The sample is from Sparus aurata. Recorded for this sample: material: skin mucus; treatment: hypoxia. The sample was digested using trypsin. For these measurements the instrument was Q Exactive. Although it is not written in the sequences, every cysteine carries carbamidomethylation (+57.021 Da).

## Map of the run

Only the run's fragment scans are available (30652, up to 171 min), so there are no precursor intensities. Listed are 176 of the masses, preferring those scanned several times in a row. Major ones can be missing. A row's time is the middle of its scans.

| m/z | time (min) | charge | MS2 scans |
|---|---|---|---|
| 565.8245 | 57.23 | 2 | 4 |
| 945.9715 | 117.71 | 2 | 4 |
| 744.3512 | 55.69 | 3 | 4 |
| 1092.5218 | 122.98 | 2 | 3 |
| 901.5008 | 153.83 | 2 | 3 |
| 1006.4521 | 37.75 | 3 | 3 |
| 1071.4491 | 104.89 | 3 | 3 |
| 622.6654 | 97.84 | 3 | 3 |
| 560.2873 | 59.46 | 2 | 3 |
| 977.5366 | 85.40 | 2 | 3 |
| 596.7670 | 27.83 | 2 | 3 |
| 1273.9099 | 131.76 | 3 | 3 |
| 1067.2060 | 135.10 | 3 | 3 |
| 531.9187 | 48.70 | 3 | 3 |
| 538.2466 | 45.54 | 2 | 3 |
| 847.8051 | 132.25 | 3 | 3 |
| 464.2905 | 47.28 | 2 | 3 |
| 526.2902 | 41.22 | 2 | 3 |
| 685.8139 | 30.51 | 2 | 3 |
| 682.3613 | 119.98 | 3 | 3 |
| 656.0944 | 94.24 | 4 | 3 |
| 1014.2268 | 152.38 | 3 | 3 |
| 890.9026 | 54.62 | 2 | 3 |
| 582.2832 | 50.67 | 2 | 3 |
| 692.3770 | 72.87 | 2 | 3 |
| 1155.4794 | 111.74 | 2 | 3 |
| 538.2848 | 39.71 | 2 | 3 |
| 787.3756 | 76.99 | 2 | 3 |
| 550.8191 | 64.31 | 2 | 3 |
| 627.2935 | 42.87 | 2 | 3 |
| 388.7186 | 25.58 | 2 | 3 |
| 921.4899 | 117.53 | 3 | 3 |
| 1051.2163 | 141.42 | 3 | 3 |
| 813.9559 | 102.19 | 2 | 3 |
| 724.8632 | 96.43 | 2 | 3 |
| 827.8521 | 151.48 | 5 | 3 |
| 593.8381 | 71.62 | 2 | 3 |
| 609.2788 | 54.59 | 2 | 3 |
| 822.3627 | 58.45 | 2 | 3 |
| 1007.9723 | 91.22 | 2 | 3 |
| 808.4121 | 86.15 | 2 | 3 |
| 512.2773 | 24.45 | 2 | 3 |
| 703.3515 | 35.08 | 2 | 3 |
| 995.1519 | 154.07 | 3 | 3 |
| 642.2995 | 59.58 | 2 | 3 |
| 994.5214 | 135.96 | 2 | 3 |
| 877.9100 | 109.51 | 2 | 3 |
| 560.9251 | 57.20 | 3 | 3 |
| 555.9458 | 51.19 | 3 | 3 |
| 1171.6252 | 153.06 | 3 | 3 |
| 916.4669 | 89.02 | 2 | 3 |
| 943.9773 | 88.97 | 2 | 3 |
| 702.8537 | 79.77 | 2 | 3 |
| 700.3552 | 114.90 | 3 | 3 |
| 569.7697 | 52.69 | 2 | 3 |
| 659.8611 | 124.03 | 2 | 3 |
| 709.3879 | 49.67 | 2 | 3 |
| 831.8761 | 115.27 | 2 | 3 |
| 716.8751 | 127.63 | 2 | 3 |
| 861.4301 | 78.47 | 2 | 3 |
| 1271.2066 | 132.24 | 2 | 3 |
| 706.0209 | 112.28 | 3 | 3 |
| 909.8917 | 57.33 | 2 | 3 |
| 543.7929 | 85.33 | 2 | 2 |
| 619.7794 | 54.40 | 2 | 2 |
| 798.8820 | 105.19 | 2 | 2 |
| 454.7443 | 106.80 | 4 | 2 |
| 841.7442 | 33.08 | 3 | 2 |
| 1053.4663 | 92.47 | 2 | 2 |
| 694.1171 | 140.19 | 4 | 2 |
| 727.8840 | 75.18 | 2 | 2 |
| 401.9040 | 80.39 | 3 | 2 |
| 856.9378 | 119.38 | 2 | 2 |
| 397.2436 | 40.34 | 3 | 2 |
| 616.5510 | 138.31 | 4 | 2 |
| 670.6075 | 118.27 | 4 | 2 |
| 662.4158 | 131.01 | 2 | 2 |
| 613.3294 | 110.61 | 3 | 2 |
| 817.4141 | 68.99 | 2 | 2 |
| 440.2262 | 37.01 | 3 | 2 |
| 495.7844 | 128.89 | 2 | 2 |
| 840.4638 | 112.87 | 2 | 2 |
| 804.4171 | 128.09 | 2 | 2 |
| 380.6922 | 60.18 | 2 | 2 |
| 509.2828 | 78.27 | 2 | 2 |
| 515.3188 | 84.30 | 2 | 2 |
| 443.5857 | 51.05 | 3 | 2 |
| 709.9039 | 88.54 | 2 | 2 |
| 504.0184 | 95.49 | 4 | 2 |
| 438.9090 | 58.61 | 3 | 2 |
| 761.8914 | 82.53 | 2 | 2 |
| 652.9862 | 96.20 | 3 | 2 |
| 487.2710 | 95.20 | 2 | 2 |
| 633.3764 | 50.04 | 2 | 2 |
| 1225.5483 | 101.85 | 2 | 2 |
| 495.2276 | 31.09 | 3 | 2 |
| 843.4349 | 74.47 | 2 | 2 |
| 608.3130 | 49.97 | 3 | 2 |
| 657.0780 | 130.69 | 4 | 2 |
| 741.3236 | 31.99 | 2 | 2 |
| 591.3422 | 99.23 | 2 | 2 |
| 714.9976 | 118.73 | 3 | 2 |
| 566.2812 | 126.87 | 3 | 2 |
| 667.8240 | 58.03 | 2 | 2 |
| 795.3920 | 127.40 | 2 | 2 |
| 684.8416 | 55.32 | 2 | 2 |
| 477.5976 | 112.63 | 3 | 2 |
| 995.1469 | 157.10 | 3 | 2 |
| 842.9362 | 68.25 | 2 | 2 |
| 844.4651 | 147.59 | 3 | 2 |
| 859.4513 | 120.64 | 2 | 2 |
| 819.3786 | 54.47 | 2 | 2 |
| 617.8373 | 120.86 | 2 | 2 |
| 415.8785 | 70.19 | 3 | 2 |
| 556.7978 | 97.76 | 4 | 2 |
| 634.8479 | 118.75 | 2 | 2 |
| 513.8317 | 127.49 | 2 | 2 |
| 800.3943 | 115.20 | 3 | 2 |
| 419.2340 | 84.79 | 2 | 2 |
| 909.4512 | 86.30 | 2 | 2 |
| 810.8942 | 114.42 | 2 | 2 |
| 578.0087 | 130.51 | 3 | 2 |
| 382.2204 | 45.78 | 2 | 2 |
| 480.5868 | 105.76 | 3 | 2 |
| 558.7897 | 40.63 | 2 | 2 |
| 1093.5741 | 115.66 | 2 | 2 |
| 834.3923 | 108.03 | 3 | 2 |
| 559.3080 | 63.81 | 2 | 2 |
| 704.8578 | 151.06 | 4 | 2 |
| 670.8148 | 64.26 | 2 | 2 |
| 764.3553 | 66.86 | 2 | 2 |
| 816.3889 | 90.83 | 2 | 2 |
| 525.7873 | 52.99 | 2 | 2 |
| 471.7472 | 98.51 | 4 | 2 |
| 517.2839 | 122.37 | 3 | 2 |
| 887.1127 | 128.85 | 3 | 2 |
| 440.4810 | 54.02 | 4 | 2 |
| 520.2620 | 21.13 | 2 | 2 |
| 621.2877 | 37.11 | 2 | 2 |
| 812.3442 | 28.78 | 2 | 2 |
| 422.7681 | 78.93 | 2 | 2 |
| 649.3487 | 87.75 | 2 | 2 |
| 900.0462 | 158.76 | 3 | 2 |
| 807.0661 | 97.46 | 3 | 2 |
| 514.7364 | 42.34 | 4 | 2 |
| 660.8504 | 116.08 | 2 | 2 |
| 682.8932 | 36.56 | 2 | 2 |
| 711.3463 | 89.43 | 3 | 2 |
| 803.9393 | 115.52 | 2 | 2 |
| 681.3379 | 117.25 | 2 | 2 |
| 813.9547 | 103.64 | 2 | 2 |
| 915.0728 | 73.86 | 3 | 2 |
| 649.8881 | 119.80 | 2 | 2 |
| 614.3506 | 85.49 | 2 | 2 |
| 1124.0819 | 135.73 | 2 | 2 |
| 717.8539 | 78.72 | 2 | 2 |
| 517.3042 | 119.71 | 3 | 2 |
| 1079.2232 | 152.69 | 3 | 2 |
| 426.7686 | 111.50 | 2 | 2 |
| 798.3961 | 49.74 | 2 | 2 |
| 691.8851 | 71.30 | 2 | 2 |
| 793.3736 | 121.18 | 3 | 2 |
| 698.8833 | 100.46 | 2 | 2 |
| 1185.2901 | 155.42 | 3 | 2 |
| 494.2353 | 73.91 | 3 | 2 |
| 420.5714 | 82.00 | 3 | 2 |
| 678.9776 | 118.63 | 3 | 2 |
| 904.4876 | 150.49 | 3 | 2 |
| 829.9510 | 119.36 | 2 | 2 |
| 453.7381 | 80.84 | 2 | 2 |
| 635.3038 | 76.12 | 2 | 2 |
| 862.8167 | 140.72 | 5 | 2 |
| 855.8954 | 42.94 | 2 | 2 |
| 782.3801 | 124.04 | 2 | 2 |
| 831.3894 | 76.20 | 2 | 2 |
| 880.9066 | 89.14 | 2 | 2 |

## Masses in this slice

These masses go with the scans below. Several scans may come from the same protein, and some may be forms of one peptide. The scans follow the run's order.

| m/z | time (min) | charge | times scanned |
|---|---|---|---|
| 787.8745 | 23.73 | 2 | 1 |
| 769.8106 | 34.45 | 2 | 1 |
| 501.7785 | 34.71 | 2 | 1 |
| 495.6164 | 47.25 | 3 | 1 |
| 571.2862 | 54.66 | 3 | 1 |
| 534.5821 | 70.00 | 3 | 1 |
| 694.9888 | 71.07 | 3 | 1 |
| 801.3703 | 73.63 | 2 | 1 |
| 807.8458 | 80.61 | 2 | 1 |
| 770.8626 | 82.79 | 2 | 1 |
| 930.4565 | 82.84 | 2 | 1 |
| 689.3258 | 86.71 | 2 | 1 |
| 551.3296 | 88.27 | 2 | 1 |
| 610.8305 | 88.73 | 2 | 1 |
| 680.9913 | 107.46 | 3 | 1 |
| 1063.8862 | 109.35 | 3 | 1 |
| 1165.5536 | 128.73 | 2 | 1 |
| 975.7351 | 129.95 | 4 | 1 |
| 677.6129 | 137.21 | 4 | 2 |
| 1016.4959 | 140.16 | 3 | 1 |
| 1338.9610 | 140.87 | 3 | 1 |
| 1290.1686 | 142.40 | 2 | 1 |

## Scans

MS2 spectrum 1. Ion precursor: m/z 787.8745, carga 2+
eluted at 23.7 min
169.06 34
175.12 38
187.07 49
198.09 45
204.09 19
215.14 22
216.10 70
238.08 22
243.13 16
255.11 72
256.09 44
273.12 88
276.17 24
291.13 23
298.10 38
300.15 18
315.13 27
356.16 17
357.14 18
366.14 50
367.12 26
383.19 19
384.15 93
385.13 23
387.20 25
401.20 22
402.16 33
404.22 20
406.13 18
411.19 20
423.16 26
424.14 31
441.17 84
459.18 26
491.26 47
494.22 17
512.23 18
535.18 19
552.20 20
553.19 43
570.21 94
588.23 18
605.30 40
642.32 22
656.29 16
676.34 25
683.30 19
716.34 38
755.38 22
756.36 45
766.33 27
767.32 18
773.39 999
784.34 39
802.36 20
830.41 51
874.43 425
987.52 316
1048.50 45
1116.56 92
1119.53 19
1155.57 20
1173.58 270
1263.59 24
Annotated peaks:
| m/z | ion |
|---|---|
| 175.12 | y1 +R |
| 276.17 | y2 +T |
| 404.22 | y3 +Q |
| 491.26 | y4 +S |
| 605.30 | y5 +N |
| 676.34 | y6 +A |
| 773.39 | y7 +P |
| 387.20 | y7^2 |
| 874.43 | y8 +T |
| 987.52 | y9 +L |
| 1116.56 | y10 +E |
| 1173.58 | y11 +G |
| 187.07 | b2 +EG |
| 402.16 | b4 +SQ |
| 459.18 | b5 +G |
| 588.23 | b6 +E |
| 802.36 | b8 +LT |
| 755.38 | y7-H2O |
| 756.36 | y7-NH3 |
| 1155.57 | y11-H2O |
| 642.32 | y12-H2O^2 |
| 169.06 | b2-H2O |
| 256.09 | b3-H2O |
| 384.15 | b4-H2O |
| 385.13 | b4-NH3 |
| 441.17 | b5-H2O |
| 570.21 | b6-H2O |
| 683.30 | b7-H2O |
| 784.34 | b8-H2O |
| 198.09 | internal-SQ-H2O |
| 215.14 | internal-LT |
| 216.10 | internal-SQ |
| 243.13 | internal-EL |
| 255.11 | internal-GSQ-H2O |
| 273.12 | internal-GSQ |
| 300.15 | internal-GEL |
| 315.13 | internal-QGE |
| 401.20 | internal-GELT |
Interpretation: EGSQGELTPANSQTR - 99%

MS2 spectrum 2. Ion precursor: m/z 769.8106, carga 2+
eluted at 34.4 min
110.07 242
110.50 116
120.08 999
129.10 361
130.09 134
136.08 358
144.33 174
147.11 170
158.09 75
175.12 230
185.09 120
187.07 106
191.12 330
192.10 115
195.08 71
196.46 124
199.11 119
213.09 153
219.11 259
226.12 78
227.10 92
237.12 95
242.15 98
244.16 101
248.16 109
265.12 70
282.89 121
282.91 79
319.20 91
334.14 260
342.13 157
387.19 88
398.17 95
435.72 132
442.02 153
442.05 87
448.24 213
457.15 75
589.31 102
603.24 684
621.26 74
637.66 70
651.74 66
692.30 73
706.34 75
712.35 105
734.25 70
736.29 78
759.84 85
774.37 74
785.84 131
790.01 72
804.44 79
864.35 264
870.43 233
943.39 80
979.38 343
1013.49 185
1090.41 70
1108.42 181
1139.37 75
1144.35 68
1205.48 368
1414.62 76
Annotated peaks:
| m/z | ion |
|---|---|
| 147.11 | y1 +K |
| 248.16 | y2 +T |
| 319.20 | y3 +A |
| 448.24 | y4 +E |
| 692.30 | y6 +ED |
| 864.35 | y8 +GD |
| 979.38 | y9 +D |
| 1108.42 | y10 +E |
| 1205.48 | y11 +P |
| 603.24 | y11^2 |
| 219.11 | b2 +FA |
| 334.14 | b3 +D |
| 129.10 | y1-H2O |
| 130.09 | y1-NH3 |
| 1090.41 | y10-H2O |
| 651.74 | y12-H2O^2 |
| 191.12 | a2 |
| 185.09 | internal-DP-CO |
| 187.07 | internal-AD |
| 199.11 | internal-PE-CO |
| 213.09 | internal-DP |
| 227.10 | internal-PE |
| 342.13 | internal-DPE |
| 457.15 | internal-DPED |
| 120.08 | F immonium |
Interpretation: FADPEDGDEDEATK - 99%

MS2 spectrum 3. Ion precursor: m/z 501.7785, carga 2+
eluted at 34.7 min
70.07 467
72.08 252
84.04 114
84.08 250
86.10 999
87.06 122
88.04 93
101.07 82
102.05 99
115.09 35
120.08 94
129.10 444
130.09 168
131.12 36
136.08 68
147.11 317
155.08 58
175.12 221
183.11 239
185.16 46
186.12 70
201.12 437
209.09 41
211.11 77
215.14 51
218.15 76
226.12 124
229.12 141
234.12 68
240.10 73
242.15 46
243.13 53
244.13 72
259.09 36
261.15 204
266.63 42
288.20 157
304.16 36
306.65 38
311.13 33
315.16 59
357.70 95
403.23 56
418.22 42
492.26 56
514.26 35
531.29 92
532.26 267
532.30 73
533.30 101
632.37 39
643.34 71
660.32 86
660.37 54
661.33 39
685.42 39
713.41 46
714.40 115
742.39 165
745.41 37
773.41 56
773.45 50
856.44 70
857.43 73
Annotated peaks:
| m/z | ion |
|---|---|
| 147.11 | y1 +K |
| 261.15 | y2 +N |
| 418.22 | b3 +NFR |
| 532.26 | b4 +N |
| 266.63 | b4^2 |
| 315.16 | b5^2 +P |
| 742.39 | b6 +L |
| 856.44 | b7 +N |
| 129.10 | y1-H2O |
| 130.09 | y1-NH3 |
| 244.13 | y2-NH3 |
| 306.65 | b5-NH3^2 |
| 87.06 | a1 |
| 234.12 | a2 |
| 714.40 | a6 |
| 70.07 | P immonium |
| 84.08 | K-NH3 immonium |
| 86.10 | L/I immonium |
| 120.08 | F immonium |
Interpretation: NFRNPLNK - 98%

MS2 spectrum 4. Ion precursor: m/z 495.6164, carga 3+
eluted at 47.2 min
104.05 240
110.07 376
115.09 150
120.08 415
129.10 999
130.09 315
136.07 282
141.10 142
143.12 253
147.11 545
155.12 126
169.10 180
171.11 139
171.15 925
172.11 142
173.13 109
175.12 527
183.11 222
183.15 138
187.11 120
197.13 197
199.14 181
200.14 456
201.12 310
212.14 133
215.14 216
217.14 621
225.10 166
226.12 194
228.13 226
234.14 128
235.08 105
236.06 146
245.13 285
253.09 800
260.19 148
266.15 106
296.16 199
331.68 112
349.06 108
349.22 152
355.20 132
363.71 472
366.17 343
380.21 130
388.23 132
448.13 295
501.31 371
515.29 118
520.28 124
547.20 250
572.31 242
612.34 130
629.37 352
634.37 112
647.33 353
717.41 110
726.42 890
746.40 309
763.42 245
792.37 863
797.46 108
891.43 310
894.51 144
Annotated peaks:
| m/z | ion |
|---|---|
| 175.12 | y1 +R |
| 388.23 | y3 +NV |
| 501.31 | y4 +I |
| 629.37 | y5 +Q |
| 726.42 | y6 +P |
| 363.71 | y6^2 |
| 797.46 | y7 +A |
| 894.51 | y8 +P |
| 253.09 | b2 +DH |
| 366.17 | b3 +L |
| 296.16 | b5^2 +KP |
| 380.21 | b7^2 +PA |
| 612.34 | y5-NH3 |
| 355.20 | y6-NH3^2 |
| 235.08 | b2-H2O |
| 225.10 | a2 |
| 266.15 | internal-PPA |
| 110.07 | H immonium |
Interpretation: DHLKPPAPQINVR - 99%

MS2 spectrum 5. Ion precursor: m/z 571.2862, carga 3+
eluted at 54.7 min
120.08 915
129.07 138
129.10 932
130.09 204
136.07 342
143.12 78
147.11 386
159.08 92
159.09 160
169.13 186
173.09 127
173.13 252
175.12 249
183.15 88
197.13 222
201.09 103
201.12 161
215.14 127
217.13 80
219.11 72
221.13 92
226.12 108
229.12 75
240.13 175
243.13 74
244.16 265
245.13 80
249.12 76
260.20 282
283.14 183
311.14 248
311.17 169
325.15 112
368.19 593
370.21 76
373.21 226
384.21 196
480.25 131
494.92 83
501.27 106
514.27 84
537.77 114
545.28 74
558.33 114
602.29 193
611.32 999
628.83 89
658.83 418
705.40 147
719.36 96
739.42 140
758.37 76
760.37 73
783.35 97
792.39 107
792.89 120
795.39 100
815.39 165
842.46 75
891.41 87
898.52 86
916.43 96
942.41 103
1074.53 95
Annotated peaks:
| m/z | ion |
|---|---|
| 147.11 | y1 +K |
| 373.21 | y3 +PE |
| 758.37 | y8 |
| 815.39 | y9 +G |
| 916.43 | y10 +T |
| 501.27 | b4 |
| 129.10 | y1-H2O |
| 130.09 | y1-NH3 |
| 120.08 | F immonium |
Interpretation: RKTDFFTGGEAGAPEK with an M+1 precursor - 90%

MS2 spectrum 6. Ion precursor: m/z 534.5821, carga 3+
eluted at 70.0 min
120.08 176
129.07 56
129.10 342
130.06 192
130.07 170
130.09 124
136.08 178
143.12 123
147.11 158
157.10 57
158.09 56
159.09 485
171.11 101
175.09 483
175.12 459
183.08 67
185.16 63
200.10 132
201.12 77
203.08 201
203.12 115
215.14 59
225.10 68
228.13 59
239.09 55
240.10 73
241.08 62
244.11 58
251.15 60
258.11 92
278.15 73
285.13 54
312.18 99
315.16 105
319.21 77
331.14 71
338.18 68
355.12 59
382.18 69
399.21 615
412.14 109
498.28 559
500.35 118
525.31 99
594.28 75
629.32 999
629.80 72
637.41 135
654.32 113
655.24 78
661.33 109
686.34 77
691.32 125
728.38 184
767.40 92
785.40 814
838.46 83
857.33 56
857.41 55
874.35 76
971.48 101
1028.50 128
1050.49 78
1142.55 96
Annotated peaks:
| m/z | ion |
|---|---|
| 175.12 | y1 +R |
| 312.18 | y2 +H |
| 399.21 | y3 +S |
| 498.28 | y4 +V |
| 629.32 | y5 +M |
| 315.16 | y5^2 |
| 728.38 | y6 +V |
| 785.40 | y7 +G |
| 971.48 | y8 +W |
| 1028.50 | y9 +G |
| 1142.55 | y10 +N |
| 203.08 | b2 +MA |
| 331.14 | b3 +Q |
| 874.35 | b8 |
| 158.09 | y1-NH3 |
| 382.18 | y3-NH3 |
| 767.40 | y7-H2O |
| 691.32 | y12-H2O^2 |
| 857.33 | b8-NH3 |
| 175.09 | a2 |
| 129.10 | internal-GV-CO |
| 157.10 | internal-GV |
| 200.10 | internal-AQ |
| 225.10 | internal-SH |
| 240.10 | internal-QE-H2O |
| 244.11 | internal-GW |
| 258.11 | internal-QE |
| 159.09 | W immonium |
Interpretation: MAQENGWGVMVSHR - 99%

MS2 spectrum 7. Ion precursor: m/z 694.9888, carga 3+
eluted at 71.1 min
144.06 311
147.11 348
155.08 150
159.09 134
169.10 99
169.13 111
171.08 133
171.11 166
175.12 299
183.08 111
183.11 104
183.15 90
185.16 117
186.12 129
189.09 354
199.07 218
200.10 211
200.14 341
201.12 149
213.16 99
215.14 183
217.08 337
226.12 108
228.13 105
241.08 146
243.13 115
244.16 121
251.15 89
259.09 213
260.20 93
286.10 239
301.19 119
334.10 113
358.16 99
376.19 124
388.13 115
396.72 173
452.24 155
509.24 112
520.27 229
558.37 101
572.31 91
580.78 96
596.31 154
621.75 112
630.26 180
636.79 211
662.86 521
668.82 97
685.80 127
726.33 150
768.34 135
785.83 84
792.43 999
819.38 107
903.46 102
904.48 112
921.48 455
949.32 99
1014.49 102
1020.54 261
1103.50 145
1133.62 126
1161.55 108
Annotated peaks:
| m/z | ion |
|---|---|
| 147.11 | y1 +K |
| 244.16 | y2 +P |
| 301.19 | y3 +G |
| 596.31 | y6 +SAH |
| 792.43 | y8 +PV |
| 396.72 | y8^2 |
| 921.48 | y9 +E |
| 1020.54 | y10 +V |
| 1133.62 | y11 +L |
| 217.08 | b2 +DT |
| 949.32 | b8 |
| 903.46 | y9-H2O |
| 452.24 | y9-H2O^2 |
| 199.07 | b2-H2O |
| 286.10 | b3-H2O |
| 189.09 | a2 |
| 388.13 | internal-EEE |
Interpretation: DTSEEEEELVEPVSAHGPK with an M+1 precursor - 90%

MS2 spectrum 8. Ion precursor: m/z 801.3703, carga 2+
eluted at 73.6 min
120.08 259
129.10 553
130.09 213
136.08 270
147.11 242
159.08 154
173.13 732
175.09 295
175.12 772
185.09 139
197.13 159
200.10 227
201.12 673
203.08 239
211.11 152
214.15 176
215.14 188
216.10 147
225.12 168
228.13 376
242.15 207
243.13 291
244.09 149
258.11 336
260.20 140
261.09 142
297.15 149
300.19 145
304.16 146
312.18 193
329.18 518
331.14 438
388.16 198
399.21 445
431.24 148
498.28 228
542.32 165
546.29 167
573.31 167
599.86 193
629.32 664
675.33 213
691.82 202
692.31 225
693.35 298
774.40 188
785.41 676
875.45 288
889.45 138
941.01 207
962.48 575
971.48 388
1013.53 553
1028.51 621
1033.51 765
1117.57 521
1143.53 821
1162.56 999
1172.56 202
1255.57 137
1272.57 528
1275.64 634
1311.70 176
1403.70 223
The same neutral mass as scan 6, at another charge, but 4 min later. Recurring here: scan 6's y1, y2, y3, y4, y5, y7, y8 and y9.
Annotated peaks:
| m/z | ion |
|---|---|
| 175.12 | y1 +R |
| 312.18 | y2 +H |
| 399.21 | y3 +S |
| 498.28 | y4 +V |
| 629.32 | y5 +M |
| 785.41 | y7 +GV |
| 971.48 | y8 +W |
| 1028.51 | y9 +G |
| 203.08 | b2 +MA |
| 331.14 | b3 +Q |
| 691.82 | y12-NH3^2 |
| 175.09 | a2 |
| 692.31 | y12-NH3^2 isotope |
Interpretation: MAQENGWGVMVSHR - 99%

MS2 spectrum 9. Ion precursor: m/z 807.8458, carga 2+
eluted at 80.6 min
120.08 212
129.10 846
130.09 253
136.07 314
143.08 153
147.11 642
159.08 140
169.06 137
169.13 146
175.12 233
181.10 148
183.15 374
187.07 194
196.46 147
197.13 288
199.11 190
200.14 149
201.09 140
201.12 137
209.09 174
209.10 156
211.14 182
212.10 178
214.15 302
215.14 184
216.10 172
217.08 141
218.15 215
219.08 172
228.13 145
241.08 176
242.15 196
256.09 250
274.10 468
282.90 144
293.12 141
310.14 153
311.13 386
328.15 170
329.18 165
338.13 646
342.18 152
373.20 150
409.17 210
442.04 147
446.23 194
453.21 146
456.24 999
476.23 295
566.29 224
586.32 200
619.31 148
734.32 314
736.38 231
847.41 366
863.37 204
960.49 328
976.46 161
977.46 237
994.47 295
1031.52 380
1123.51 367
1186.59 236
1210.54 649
Annotated peaks:
| m/z | ion |
|---|---|
| 147.11 | y1 +K |
| 218.15 | y2 +A |
| 476.23 | y4 +EE |
| 736.38 | y6 +FI |
| 994.47 | y8 +EE |
| 1123.51 | y9 +E |
| 1210.54 | y10 +S |
| 187.07 | b2 +EG |
| 274.10 | b3 +S |
| 129.10 | y1-H2O |
| 130.09 | y1-NH3 |
| 200.14 | y2-H2O |
| 201.12 | y2-NH3 |
| 329.18 | y3-H2O |
| 847.41 | y7-H2O |
| 976.46 | y8-H2O |
| 734.32 | y13-H2O^2 |
| 169.06 | b2-H2O |
| 256.09 | b3-H2O |
| 159.08 | a2 |
| 120.08 | F immonium |
Interpretation: EGSMSEEEFIEEAK - 99%

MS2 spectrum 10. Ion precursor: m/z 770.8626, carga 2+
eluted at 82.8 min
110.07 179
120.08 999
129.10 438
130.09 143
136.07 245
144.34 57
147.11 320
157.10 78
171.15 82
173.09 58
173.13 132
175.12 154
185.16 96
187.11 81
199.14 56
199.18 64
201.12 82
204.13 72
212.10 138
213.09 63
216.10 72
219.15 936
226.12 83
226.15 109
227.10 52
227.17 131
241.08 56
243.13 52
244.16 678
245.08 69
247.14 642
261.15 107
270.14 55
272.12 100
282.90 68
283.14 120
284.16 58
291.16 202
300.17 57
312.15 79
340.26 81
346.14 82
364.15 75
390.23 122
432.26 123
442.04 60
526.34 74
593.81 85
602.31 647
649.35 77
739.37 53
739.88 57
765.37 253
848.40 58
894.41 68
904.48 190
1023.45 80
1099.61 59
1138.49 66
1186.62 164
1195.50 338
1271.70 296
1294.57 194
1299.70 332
Annotated peaks:
| m/z | ion |
|---|---|
| 147.11 | y1 +K |
| 204.13 | y2 +G |
| 291.16 | y3 +S |
| 390.23 | y4 +V |
| 602.31 | y6 +PD |
| 765.37 | y7 +Y |
| 894.41 | y8 +E |
| 1023.45 | y9 +E |
| 1138.49 | y10 +D |
| 1195.50 | y11 +G |
| 1294.57 | y12 +V |
| 247.14 | b2 +FV |
| 129.10 | y1-H2O |
| 130.09 | y1-NH3 |
| 187.11 | y2-NH3 |
| 219.15 | a2 |
| 157.10 | internal-VG |
| 171.15 | internal-VV-CO |
| 199.14 | internal-VV |
| 213.09 | internal-PD |
| 245.08 | internal-DE |
| 272.12 | internal-VGD |
| 312.15 | internal-PDV |
| 120.08 | F immonium |
| 136.07 | Y immonium |
Interpretation: FVVGDEEYPDVSGK - 99%

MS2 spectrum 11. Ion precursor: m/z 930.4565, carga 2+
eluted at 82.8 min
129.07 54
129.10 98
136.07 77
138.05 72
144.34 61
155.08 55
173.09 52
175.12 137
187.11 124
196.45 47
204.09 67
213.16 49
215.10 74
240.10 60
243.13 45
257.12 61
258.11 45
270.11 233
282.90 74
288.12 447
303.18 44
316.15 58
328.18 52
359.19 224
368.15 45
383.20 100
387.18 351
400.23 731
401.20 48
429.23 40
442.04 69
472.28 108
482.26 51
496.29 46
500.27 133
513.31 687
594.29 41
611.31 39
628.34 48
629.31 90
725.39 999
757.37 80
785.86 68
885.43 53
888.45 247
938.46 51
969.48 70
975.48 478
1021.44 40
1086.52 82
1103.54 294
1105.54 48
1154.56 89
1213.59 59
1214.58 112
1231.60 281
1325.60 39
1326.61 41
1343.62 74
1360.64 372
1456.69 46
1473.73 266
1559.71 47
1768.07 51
Annotated peaks:
| m/z | ion |
|---|---|
| 175.12 | y1 +R |
| 303.18 | y2 +Q |
| 400.23 | y3 +P |
| 513.31 | y4 +L |
| 628.34 | y5 +D |
| 725.39 | y6 +P |
| 888.45 | y7 +Y |
| 975.48 | y8 +S |
| 1103.54 | y9 +Q |
| 1231.60 | y10 +Q |
| 1360.64 | y11 +E |
| 1473.73 | y12 +L |
| 173.09 | b2 +AT |
| 288.12 | b3 +D |
| 387.18 | b4 +V |
| 500.27 | b5 +L |
| 629.31 | b6 +E |
| 757.37 | b7 +Q |
| 885.43 | b8 +Q |
| 383.20 | y3-NH3 |
| 496.29 | y4-NH3 |
| 1086.52 | y9-NH3 |
| 1213.59 | y10-H2O |
| 1343.62 | y11-NH3 |
| 1456.69 | y12-NH3 |
| 155.08 | b2-H2O |
| 270.11 | b3-H2O |
| 482.26 | b5-H2O |
| 359.19 | a4 |
| 472.28 | a5 |
| 187.11 | internal-DV-CO |
| 213.16 | internal-VL |
| 215.10 | internal-DV |
| 240.10 | internal-EQ-H2O |
| 243.13 | internal-LE |
| 257.12 | internal-QQ |
| 258.11 | internal-EQ |
| 316.15 | internal-TDV |
| 328.18 | internal-DVL |
| 429.23 | internal-TDVL |
| 136.07 | Y immonium |
Interpretation: ATDVLEQQSYPDLPQR - 99%

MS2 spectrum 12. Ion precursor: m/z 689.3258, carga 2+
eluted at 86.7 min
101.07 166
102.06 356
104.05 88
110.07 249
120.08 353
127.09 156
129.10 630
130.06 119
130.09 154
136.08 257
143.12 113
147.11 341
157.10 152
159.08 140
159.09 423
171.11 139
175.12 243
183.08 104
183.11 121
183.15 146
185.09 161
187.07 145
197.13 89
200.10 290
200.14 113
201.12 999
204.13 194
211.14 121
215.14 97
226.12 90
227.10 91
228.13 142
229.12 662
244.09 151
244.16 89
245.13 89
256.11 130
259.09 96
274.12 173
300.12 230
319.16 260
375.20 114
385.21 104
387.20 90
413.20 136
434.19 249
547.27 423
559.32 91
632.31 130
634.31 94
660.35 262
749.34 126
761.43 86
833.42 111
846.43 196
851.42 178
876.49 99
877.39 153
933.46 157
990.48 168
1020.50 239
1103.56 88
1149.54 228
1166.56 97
Annotated peaks:
| m/z | ion |
|---|---|
| 147.11 | y1 +K |
| 204.13 | y2 +G |
| 319.16 | y3 +D |
| 434.19 | y4 +D |
| 547.27 | y5 +L |
| 660.35 | y6 +L |
| 846.43 | y7 +W |
| 933.46 | y8 +S |
| 1020.50 | y9 +S |
| 1149.54 | y10 +E |
| 229.12 | b2 +VE |
| 129.10 | y1-H2O |
| 130.09 | y1-NH3 |
| 201.12 | a2 |
| 387.20 | internal-SWL |
| 102.06 | E immonium |
| 159.09 | W immonium |
Interpretation: VEESSWLLDDGK - 90%

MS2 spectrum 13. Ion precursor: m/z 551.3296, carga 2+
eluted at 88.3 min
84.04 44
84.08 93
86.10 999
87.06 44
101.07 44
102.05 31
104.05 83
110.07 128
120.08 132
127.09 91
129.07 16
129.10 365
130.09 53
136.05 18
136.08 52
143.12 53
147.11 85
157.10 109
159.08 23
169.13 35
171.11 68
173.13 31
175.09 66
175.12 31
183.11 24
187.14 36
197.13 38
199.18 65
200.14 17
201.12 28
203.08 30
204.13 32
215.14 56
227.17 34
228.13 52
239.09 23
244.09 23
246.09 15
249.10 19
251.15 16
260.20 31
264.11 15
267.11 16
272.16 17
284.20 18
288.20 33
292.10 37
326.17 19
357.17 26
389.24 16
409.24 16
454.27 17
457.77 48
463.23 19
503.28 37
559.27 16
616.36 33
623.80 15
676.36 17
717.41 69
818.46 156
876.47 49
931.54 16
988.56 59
Annotated peaks:
| m/z | ion |
|---|---|
| 147.11 | y1 +K |
| 260.20 | y2 +L |
| 389.24 | y3 +E |
| 503.28 | y4 +N |
| 616.36 | y5 +L |
| 717.41 | y6 +T |
| 818.46 | y7 +T |
| 931.54 | y8 +I |
| 988.56 | y9 +G |
| 171.11 | b2 +LG |
| 284.20 | b3 +I |
| 129.10 | y1-H2O |
| 130.09 | y1-NH3 |
| 143.12 | a2 |
| 187.14 | internal-IT-CO |
| 197.13 | internal-IT-H2O |
| 200.14 | internal-LN-CO |
| 215.14 | internal-IT |
| 228.13 | internal-LN |
| 244.09 | internal-NE |
| 272.16 | internal-GIT |
| 357.17 | internal-LNE |
| 84.04 | E-H2O immonium |
| 84.08 | K-NH3 immonium |
| 86.10 | L/I immonium |
| 87.06 | N immonium |
| 102.05 | E immonium |
Interpretation: LGITTLNELK - 99%

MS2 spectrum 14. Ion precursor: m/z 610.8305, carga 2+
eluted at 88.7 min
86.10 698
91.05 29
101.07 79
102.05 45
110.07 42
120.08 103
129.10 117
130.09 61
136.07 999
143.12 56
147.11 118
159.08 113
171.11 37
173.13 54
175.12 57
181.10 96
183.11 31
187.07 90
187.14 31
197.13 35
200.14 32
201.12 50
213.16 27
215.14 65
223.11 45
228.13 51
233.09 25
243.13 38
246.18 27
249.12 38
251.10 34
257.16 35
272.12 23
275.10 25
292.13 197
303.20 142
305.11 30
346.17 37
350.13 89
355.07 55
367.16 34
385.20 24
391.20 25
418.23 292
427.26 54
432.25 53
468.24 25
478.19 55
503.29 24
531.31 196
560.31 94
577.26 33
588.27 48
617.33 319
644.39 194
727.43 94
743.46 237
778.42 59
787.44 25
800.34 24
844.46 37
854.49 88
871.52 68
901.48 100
Annotated peaks:
| m/z | ion |
|---|---|
| 147.11 | y1 +K |
| 246.18 | y2 +V |
| 303.20 | y3 +G |
| 418.23 | y4 +N[+0.9840] |
| 531.31 | y5 +L |
| 644.39 | y6 +I |
| 743.46 | y7 +V |
| 871.52 | y8 +Q |
| 187.07 | b2 +DA |
| 350.13 | b3 +Y |
| 478.19 | b4 +Q |
| 577.26 | b5 +V |
| 129.10 | y1-H2O |
| 130.09 | y1-NH3 |
| 854.49 | y8-NH3 |
| 159.08 | a2 |
| 200.14 | internal-QV-CO |
| 213.16 | internal-VI |
| 228.13 | internal-QV |
| 272.12 | internal-N[+0.9840]GV |
| 292.13 | internal-YQ |
| 385.20 | internal-LN[+0.9840]GV |
| 391.20 | internal-YQV |
| 86.10 | L/I immonium |
| 101.07 | Q immonium |
| 136.07 | Y immonium |
Interpretation: DAYQVILN[+0.9840]GVK - 99%

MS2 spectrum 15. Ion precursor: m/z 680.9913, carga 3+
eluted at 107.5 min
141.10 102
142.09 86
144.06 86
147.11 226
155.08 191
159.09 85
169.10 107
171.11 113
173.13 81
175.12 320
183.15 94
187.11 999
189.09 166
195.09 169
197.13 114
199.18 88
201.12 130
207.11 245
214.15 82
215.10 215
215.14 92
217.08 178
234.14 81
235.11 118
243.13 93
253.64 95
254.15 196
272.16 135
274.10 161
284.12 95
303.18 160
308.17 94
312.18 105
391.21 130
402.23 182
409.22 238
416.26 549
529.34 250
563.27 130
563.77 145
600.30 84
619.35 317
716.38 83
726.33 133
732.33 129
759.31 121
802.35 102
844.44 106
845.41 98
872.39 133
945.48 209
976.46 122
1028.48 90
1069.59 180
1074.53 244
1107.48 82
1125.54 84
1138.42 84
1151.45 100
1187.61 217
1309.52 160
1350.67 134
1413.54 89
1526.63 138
Annotated peaks:
| m/z | ion |
|---|---|
| 175.12 | y1 +R |
| 312.18 | y2 +H |
| 716.38 | y5 +QYI |
| 844.44 | y6 +Q |
| 945.48 | y7 +T |
| 1074.53 | y8 +E |
| 1187.61 | y9 +L |
| 1350.67 | y10 +Y |
| 215.10 | b2 +DV |
| 284.12 | b3-H2O |
| 187.11 | a2 |
| 274.10 | internal-SEG |
Interpretation: DVSEGMAYLETQQYIHR with an M+1 precursor - 99%

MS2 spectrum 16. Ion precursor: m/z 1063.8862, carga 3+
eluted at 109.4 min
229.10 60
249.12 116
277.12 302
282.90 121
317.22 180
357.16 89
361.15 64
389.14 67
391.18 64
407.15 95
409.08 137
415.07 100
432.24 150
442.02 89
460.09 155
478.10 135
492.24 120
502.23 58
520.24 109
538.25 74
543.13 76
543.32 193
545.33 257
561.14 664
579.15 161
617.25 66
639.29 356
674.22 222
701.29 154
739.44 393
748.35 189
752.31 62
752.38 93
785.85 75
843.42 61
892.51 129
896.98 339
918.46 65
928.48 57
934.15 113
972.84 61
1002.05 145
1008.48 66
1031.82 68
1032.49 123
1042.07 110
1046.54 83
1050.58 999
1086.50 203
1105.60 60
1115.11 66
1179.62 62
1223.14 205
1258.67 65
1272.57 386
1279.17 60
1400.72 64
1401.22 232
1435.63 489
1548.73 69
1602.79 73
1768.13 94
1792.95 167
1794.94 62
Annotated peaks:
| m/z | ion |
|---|---|
| 543.32 | y5 |
| 739.44 | y7 +PV |
| 1792.95 | y16 |
| 896.98 | y16^2 |
| 1002.05 | y18^2 +PL |
| 1050.58 | y19^2 +P |
| 1400.72 | y26^2 |
| 277.12 | b2 +FE |
| 1042.07 | y19-NH3^2 |
| 1105.60 | y20-H2O^2 |
| 249.12 | a2 |
| 357.16 | internal-PMGA |
Interpretation: FELPMGASEQPPLPQQTQNQTKPVPTIGR - 90%

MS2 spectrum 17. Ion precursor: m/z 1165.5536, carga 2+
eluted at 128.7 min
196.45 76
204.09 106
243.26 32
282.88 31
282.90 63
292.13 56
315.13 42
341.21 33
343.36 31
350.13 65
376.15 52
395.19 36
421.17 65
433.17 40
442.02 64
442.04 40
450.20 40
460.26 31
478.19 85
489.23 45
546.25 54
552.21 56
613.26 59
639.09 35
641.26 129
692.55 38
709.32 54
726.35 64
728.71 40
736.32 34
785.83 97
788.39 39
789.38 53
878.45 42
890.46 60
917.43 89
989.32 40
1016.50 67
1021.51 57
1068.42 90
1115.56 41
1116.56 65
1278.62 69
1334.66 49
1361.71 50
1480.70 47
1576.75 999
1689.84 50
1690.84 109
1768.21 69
Annotated peaks:
| m/z | ion |
|---|---|
| 788.39 | y7 |
| 917.43 | y8 +E |
| 1016.50 | y9 +V |
| 1115.56 | y10 +V |
| 1278.62 | y11 +Y |
| 1576.75 | y14 +PSN |
| 1689.84 | y15 +I |
| 292.13 | b3 +YGA |
| 421.17 | b4 +E |
| 478.19 | b5 +G |
| 641.26 | b6 +Y |
| 450.20 | a5 |
| 613.26 | a6 |
| 315.13 | internal-AEN |
| 350.13 | internal-EGY |
Interpretation: YGAEGYIPSNYVVEAENGLER - 99%

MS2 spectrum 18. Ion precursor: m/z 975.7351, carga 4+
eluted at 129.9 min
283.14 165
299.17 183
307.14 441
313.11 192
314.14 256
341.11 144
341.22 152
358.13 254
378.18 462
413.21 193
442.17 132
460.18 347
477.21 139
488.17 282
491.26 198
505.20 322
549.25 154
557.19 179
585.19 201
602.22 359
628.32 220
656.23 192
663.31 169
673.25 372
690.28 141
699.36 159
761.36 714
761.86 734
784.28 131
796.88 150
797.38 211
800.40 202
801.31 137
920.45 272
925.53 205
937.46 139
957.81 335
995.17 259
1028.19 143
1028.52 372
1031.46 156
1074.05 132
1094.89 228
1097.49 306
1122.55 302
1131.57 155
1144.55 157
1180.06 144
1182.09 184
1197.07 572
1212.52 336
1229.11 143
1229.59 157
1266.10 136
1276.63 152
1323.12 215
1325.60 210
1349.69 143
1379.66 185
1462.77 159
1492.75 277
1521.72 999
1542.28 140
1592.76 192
Annotated peaks:
| m/z | ion |
|---|---|
| 307.14 | y2 +CK |
| 378.18 | y3 +A |
| 491.26 | y4 +I |
| 628.32 | y5 +H |
| 699.36 | y6 +A |
| 800.40 | y7 +T |
| 937.46 | y8 +H |
| 1097.49 | y9 +C |
| 549.25 | y9^2 |
| 1212.52 | y10 +D |
| 1325.60 | y11 +L |
| 663.31 | y11^2 |
| 1521.72 | y13 +PV |
| 761.36 | y13^2 |
| 1592.76 | y14 +A |
| 796.88 | y14^2 |
| 1197.07 | y22^2 |
| 995.17 | y27^3 |
| 1028.19 | y28^3 +V |
| 358.13 | b4 |
| 505.20 | b5 +F |
| 690.28 | b7 +NA |
| 341.11 | b4-NH3 |
| 488.17 | b5-NH3 |
| 602.22 | b6-NH3 |
| 673.25 | b7-NH3 |
| 801.31 | b8-NH3 |
| 477.21 | a5 |
| 283.14 | internal-PGQ |
| 299.17 | internal-AQV |
| 314.14 | internal-NAQ |
| 341.22 | internal-QVI |
| 413.21 | internal-NAQV |
| 761.86 | y13^2 isotope |
| 797.38 | y14^2 isotope |
| 1028.52 | y28^3 isotope |
Interpretation: GADNFNAQVIILNHPGQINAGYAPVLDCHTAHIACK - 99%

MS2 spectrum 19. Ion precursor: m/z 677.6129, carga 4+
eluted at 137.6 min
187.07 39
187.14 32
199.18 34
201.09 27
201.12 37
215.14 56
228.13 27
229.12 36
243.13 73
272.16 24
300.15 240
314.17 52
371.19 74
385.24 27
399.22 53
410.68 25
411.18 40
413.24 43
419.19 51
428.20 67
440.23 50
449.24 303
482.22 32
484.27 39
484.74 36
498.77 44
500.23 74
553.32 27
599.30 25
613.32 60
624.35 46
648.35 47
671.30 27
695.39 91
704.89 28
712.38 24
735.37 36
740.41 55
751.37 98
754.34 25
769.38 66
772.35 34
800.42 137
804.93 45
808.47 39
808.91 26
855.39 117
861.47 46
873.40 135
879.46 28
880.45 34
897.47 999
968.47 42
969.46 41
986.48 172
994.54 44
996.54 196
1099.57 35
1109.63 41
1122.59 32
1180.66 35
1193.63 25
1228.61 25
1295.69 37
Annotated peaks:
| m/z | ion |
|---|---|
| 800.42 | y7 |
| 897.47 | y8 +P |
| 449.24 | y8^2 |
| 996.54 | y9 +V |
| 498.77 | y9^2 |
| 1109.63 | y10 +I |
| 1180.66 | y11 +A |
| 1295.69 | y12 +D |
| 648.35 | y12^2 |
| 704.89 | y13^2 +L |
| 740.41 | y14^2 +A |
| 804.93 | y15^2 +E |
| 861.47 | y16^2 +L |
| 671.30 | b7 |
| 772.35 | b8 +T |
| 873.40 | b9 +T |
| 986.48 | b10 +L |
| 1099.57 | b11 +L |
| 1228.61 | b12 +E |
| 879.46 | y8-H2O |
| 880.45 | y8-NH3 |
| 440.23 | y8-H2O^2 |
| 754.34 | b8-H2O |
| 855.39 | b9-H2O |
| 428.20 | b9-H2O^2 |
| 968.47 | b10-H2O |
| 969.46 | b10-NH3 |
| 484.74 | b10-H2O^2 |
| 187.07 | internal-EG |
| 187.14 | internal-TL-CO |
| 201.09 | internal-EA |
| 201.12 | internal-LD-CO |
| 215.14 | internal-TL |
| 229.12 | internal-LD |
| 243.13 | internal-LE |
| 300.15 | internal-ALD |
| 314.17 | internal-LEA |
| 371.19 | internal-ALDA |
| 399.22 | internal-DAIV |
| 413.24 | internal-LDAI |
Interpretation: KEGNANGTTLLEALDAIVPPSRPTDK - 99%

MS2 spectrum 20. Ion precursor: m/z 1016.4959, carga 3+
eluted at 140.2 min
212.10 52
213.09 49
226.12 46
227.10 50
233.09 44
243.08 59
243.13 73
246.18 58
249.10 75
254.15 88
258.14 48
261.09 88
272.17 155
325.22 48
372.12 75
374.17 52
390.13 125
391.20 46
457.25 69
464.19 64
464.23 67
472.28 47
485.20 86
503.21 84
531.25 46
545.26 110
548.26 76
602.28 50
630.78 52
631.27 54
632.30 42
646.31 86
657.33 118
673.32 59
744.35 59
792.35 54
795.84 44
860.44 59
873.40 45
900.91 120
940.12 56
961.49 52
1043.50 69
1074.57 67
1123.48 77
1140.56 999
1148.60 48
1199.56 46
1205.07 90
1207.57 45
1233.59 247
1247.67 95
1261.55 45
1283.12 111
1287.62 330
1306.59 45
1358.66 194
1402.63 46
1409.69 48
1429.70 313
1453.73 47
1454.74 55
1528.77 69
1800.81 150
Annotated peaks:
| m/z | ion |
|---|---|
| 464.23 | y4 |
| 1123.48 | y10 |
| 630.78 | y11^2 +H |
| 795.84 | y14^2 +SGW |
| 1800.81 | y16 +PI |
| 900.91 | y16^2 |
| 1148.60 | b11 |
| 1247.67 | b12 +V |
| 258.14 | y2-H2O |
| 631.27 | y11^2 isotope |
Interpretation: KIGYNPASVAFVPISGWHGDNMLETSEK - 60% / something unlisted - 40%

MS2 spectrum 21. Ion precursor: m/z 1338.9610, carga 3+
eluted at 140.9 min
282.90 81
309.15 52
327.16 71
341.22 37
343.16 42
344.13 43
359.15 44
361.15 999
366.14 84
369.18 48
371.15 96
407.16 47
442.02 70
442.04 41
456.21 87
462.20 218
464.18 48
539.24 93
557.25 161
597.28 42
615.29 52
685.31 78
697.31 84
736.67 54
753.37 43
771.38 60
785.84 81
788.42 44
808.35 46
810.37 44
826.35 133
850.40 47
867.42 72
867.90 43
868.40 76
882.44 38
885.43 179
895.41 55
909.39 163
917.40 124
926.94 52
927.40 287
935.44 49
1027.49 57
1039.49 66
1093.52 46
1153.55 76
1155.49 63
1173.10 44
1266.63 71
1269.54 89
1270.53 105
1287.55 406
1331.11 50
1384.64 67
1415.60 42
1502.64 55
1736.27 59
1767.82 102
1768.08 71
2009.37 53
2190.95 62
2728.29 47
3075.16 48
Annotated peaks:
| m/z | ion |
|---|---|
| 361.15 | y3 +PMN |
| 462.20 | y4 +T |
| 917.40 | y8 |
| 1287.55 | y12 |
| 1415.60 | y13 +Q |
| 1502.64 | y14 +S |
| 771.38 | b8 |
| 885.43 | b9 +N |
| 1039.49 | b11 +PG |
| 1153.55 | b12 +N |
| 1266.63 | b13 +L |
| 1767.82 | b18 |
| 2728.29 | b27 |
| 344.13 | y3-NH3 |
| 1269.54 | y12-H2O |
| 1270.53 | y12-NH3 |
| 753.37 | b8-H2O |
| 867.42 | b9-H2O |
| 868.40 | b9-NH3 |
| 309.15 | internal-PTQ-H2O |
| 327.16 | internal-PTQ |
| 343.16 | internal-NLD |
| 359.15 | internal-TQE |
| 369.18 | internal-SPSP |
| 371.15 | internal-PEGS |
| 456.21 | internal-PTQE |
| 557.25 | internal-PTQET |
Interpretation: ISPSPSTTNPGNLDEGSLTTTESLLSQPEGSPTQETPMN - 90%

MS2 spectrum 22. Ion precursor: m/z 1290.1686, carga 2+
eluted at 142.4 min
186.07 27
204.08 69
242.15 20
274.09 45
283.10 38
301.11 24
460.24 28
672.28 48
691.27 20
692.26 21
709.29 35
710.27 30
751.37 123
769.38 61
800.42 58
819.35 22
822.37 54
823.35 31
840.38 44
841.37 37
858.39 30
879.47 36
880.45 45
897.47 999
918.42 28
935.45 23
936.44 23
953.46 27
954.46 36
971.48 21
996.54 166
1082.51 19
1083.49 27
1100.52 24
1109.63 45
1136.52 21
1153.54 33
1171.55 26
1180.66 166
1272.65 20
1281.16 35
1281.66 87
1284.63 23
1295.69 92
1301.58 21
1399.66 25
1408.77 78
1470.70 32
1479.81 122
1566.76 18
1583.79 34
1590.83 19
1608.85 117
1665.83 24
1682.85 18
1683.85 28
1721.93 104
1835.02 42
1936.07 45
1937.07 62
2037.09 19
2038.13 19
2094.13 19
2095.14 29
Compared with scan 19, this peptide measures about 128.10 Da lighter. Shared peaks include scan 19's y7, y8, y9, y10, y11 and y12. Moved by the same mass: scan 19's b10 to 858.39 (b9 here), b11 to 971.48 (b10 here), b12 to 1100.52 (b11 here).
Annotated peaks:
| m/z | ion |
|---|---|
| 460.24 | y4 |
| 800.42 | y7 +PSR |
| 897.47 | y8 +P |
| 996.54 | y9 +V |
| 1109.63 | y10 +I |
| 1180.66 | y11 +A |
| 1295.69 | y12 +D |
| 1408.77 | y13 +L |
| 1479.81 | y14 +A |
| 1608.85 | y15 +E |
| 1721.93 | y16 +L |
| 1835.02 | y17 +L |
| 1936.07 | y18 +T |
| 2037.09 | y19 +T |
| 2094.13 | y20 +G |
| 301.11 | b3 +EGN |
| 858.39 | b9 |
| 971.48 | b10 +L |
| 1100.52 | b11 +E |
| 1171.55 | b12 +A |
| 1284.63 | b13 +L |
| 1399.66 | b14 +D |
| 1470.70 | b15 +A |
| 1583.79 | b16 +I |
| 1682.85 | b17 +V |
| 879.47 | y8-H2O |
| 880.45 | y8-NH3 |
| 1590.83 | y15-H2O |
| 283.10 | b3-H2O |
| 840.38 | b9-H2O |
| 841.37 | b9-NH3 |
| 953.46 | b10-H2O |
| 954.46 | b10-NH3 |
| 1082.51 | b11-H2O |
| 1083.49 | b11-NH3 |
| 1153.54 | b12-H2O |
| 1566.76 | b16-NH3 |
| 1665.83 | b17-NH3 |
| 1281.16 | parent-H2O^2 |
| 1281.66 | parent-NH3^2 |
| 1683.85 | b17 isotope |
| 1937.07 | y18 isotope |
| 2095.14 | y20 isotope |
Interpretation: EGNANGTTLLEALDAIVPPSRPTDK - 99%

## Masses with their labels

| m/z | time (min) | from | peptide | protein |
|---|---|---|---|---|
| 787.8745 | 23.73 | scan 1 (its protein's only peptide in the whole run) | EGSQGELTPANSQTR | GPS1 (rests on one peptide) |
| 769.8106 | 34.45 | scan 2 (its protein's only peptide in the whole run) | FADPEDGDEDEATK | Uncharacterized protein (A0A671UXE0) (rests on one peptide) |
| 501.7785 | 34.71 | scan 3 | NFRNPLNK | eno1b |
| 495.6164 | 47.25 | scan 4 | DHLKPPAPQINVR | non-specific serine/threonine protein kinase (A0A671Y3S1) |
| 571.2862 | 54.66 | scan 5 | RKTDFFTGGEAGAPEK with an M+1 precursor | NUDC |
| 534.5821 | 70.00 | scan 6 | MAQENGWGVMVSHR | eno1b |
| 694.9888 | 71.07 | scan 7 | DTSEEEEELVEPVSAHGPK with an M+1 precursor | PSMD1 |
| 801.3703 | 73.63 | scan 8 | MAQENGWGVMVSHR | eno1b |
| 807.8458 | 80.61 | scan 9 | EGSMSEEEFIEEAK | BTK |
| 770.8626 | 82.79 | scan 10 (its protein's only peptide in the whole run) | FVVGDEEYPDVSGK | Eukaryotic translation initiation factor 2-alpha kinase 2 (A0A671VI40) (rests on one peptide) |
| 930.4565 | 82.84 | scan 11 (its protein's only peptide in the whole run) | ATDVLEQQSYPDLPQR | Neoverrucotoxin subunit beta-like (A0A671Y007) (rests on one peptide) |
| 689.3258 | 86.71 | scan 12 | VEESSWLLDDGK | NUDC |
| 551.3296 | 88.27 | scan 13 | LGITTLNELK | tpd52 |
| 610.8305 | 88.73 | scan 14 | DAYQVILN[+0.9840]GVK | API5 |
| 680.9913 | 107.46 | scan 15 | DVSEGMAYLETQQYIHR with an M+1 precursor | BTK |
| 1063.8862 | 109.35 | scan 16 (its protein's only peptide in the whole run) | FELPMGASEQPPLPQQTQNQTKPVPTIGR | CPSF4 (rests on one peptide) |
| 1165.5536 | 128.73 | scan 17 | YGAEGYIPSNYVVEAENGLER | BTK |
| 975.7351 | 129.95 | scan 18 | GADNFNAQVIILNHPGQINAGYAPVLDCHTAHIACK | Elongation factor 1-alpha (A0A671YVJ2) |
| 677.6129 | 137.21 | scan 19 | KEGNANGTTLLEALDAIVPPSRPTDK | Elongation factor 1-alpha (A0A671YVJ2) |
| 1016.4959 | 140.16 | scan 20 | KIGYNPASVAFVPISGWHGDNMLETSEK (uncertain) | Elongation factor 1-alpha (A0A671YVJ2), if the peptide is right |
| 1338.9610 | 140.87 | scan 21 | ISPSPSTTNPGNLDEGSLTTTESLLSQPEGSPTQETPMN | tpd52 |
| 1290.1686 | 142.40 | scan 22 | EGNANGTTLLEALDAIVPPSRPTDK | Elongation factor 1-alpha (A0A671YVJ2) |

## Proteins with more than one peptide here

- Scans 3, 6 and 8: 2 peptides of phosphopyruvate hydratase (eno1b, A0A671XLL4). These scans cover residues 366-379 and 434-441 of its 441 residues.
- Scans 5 and 12: 2 peptides of Nuclear migration protein nudC (NUDC, A0A671UTP3). These scans cover residues 36-51 and 231-242 of its 334 residues.
- Scans 9, 15 and 17: 3 peptides of Tyrosine-protein kinase (BTK, A0A671X8D5). These scans cover residues 255-275, 430-443 and 501-517 of its 656 residues.
- Scans 13 and 21: 2 peptides of Tumor protein D52 (tpd52, A0A671U4S1). These scans cover residues 111-120 and 202-240 of its 240 residues.
- Scans 18, 19 and 22: 3 peptides of Elongation factor 1-alpha (LOC115578802, A0A671YVJ2). These scans cover residues 219-244 and 336-371 of its 462 residues. Scan 20 may belong here too.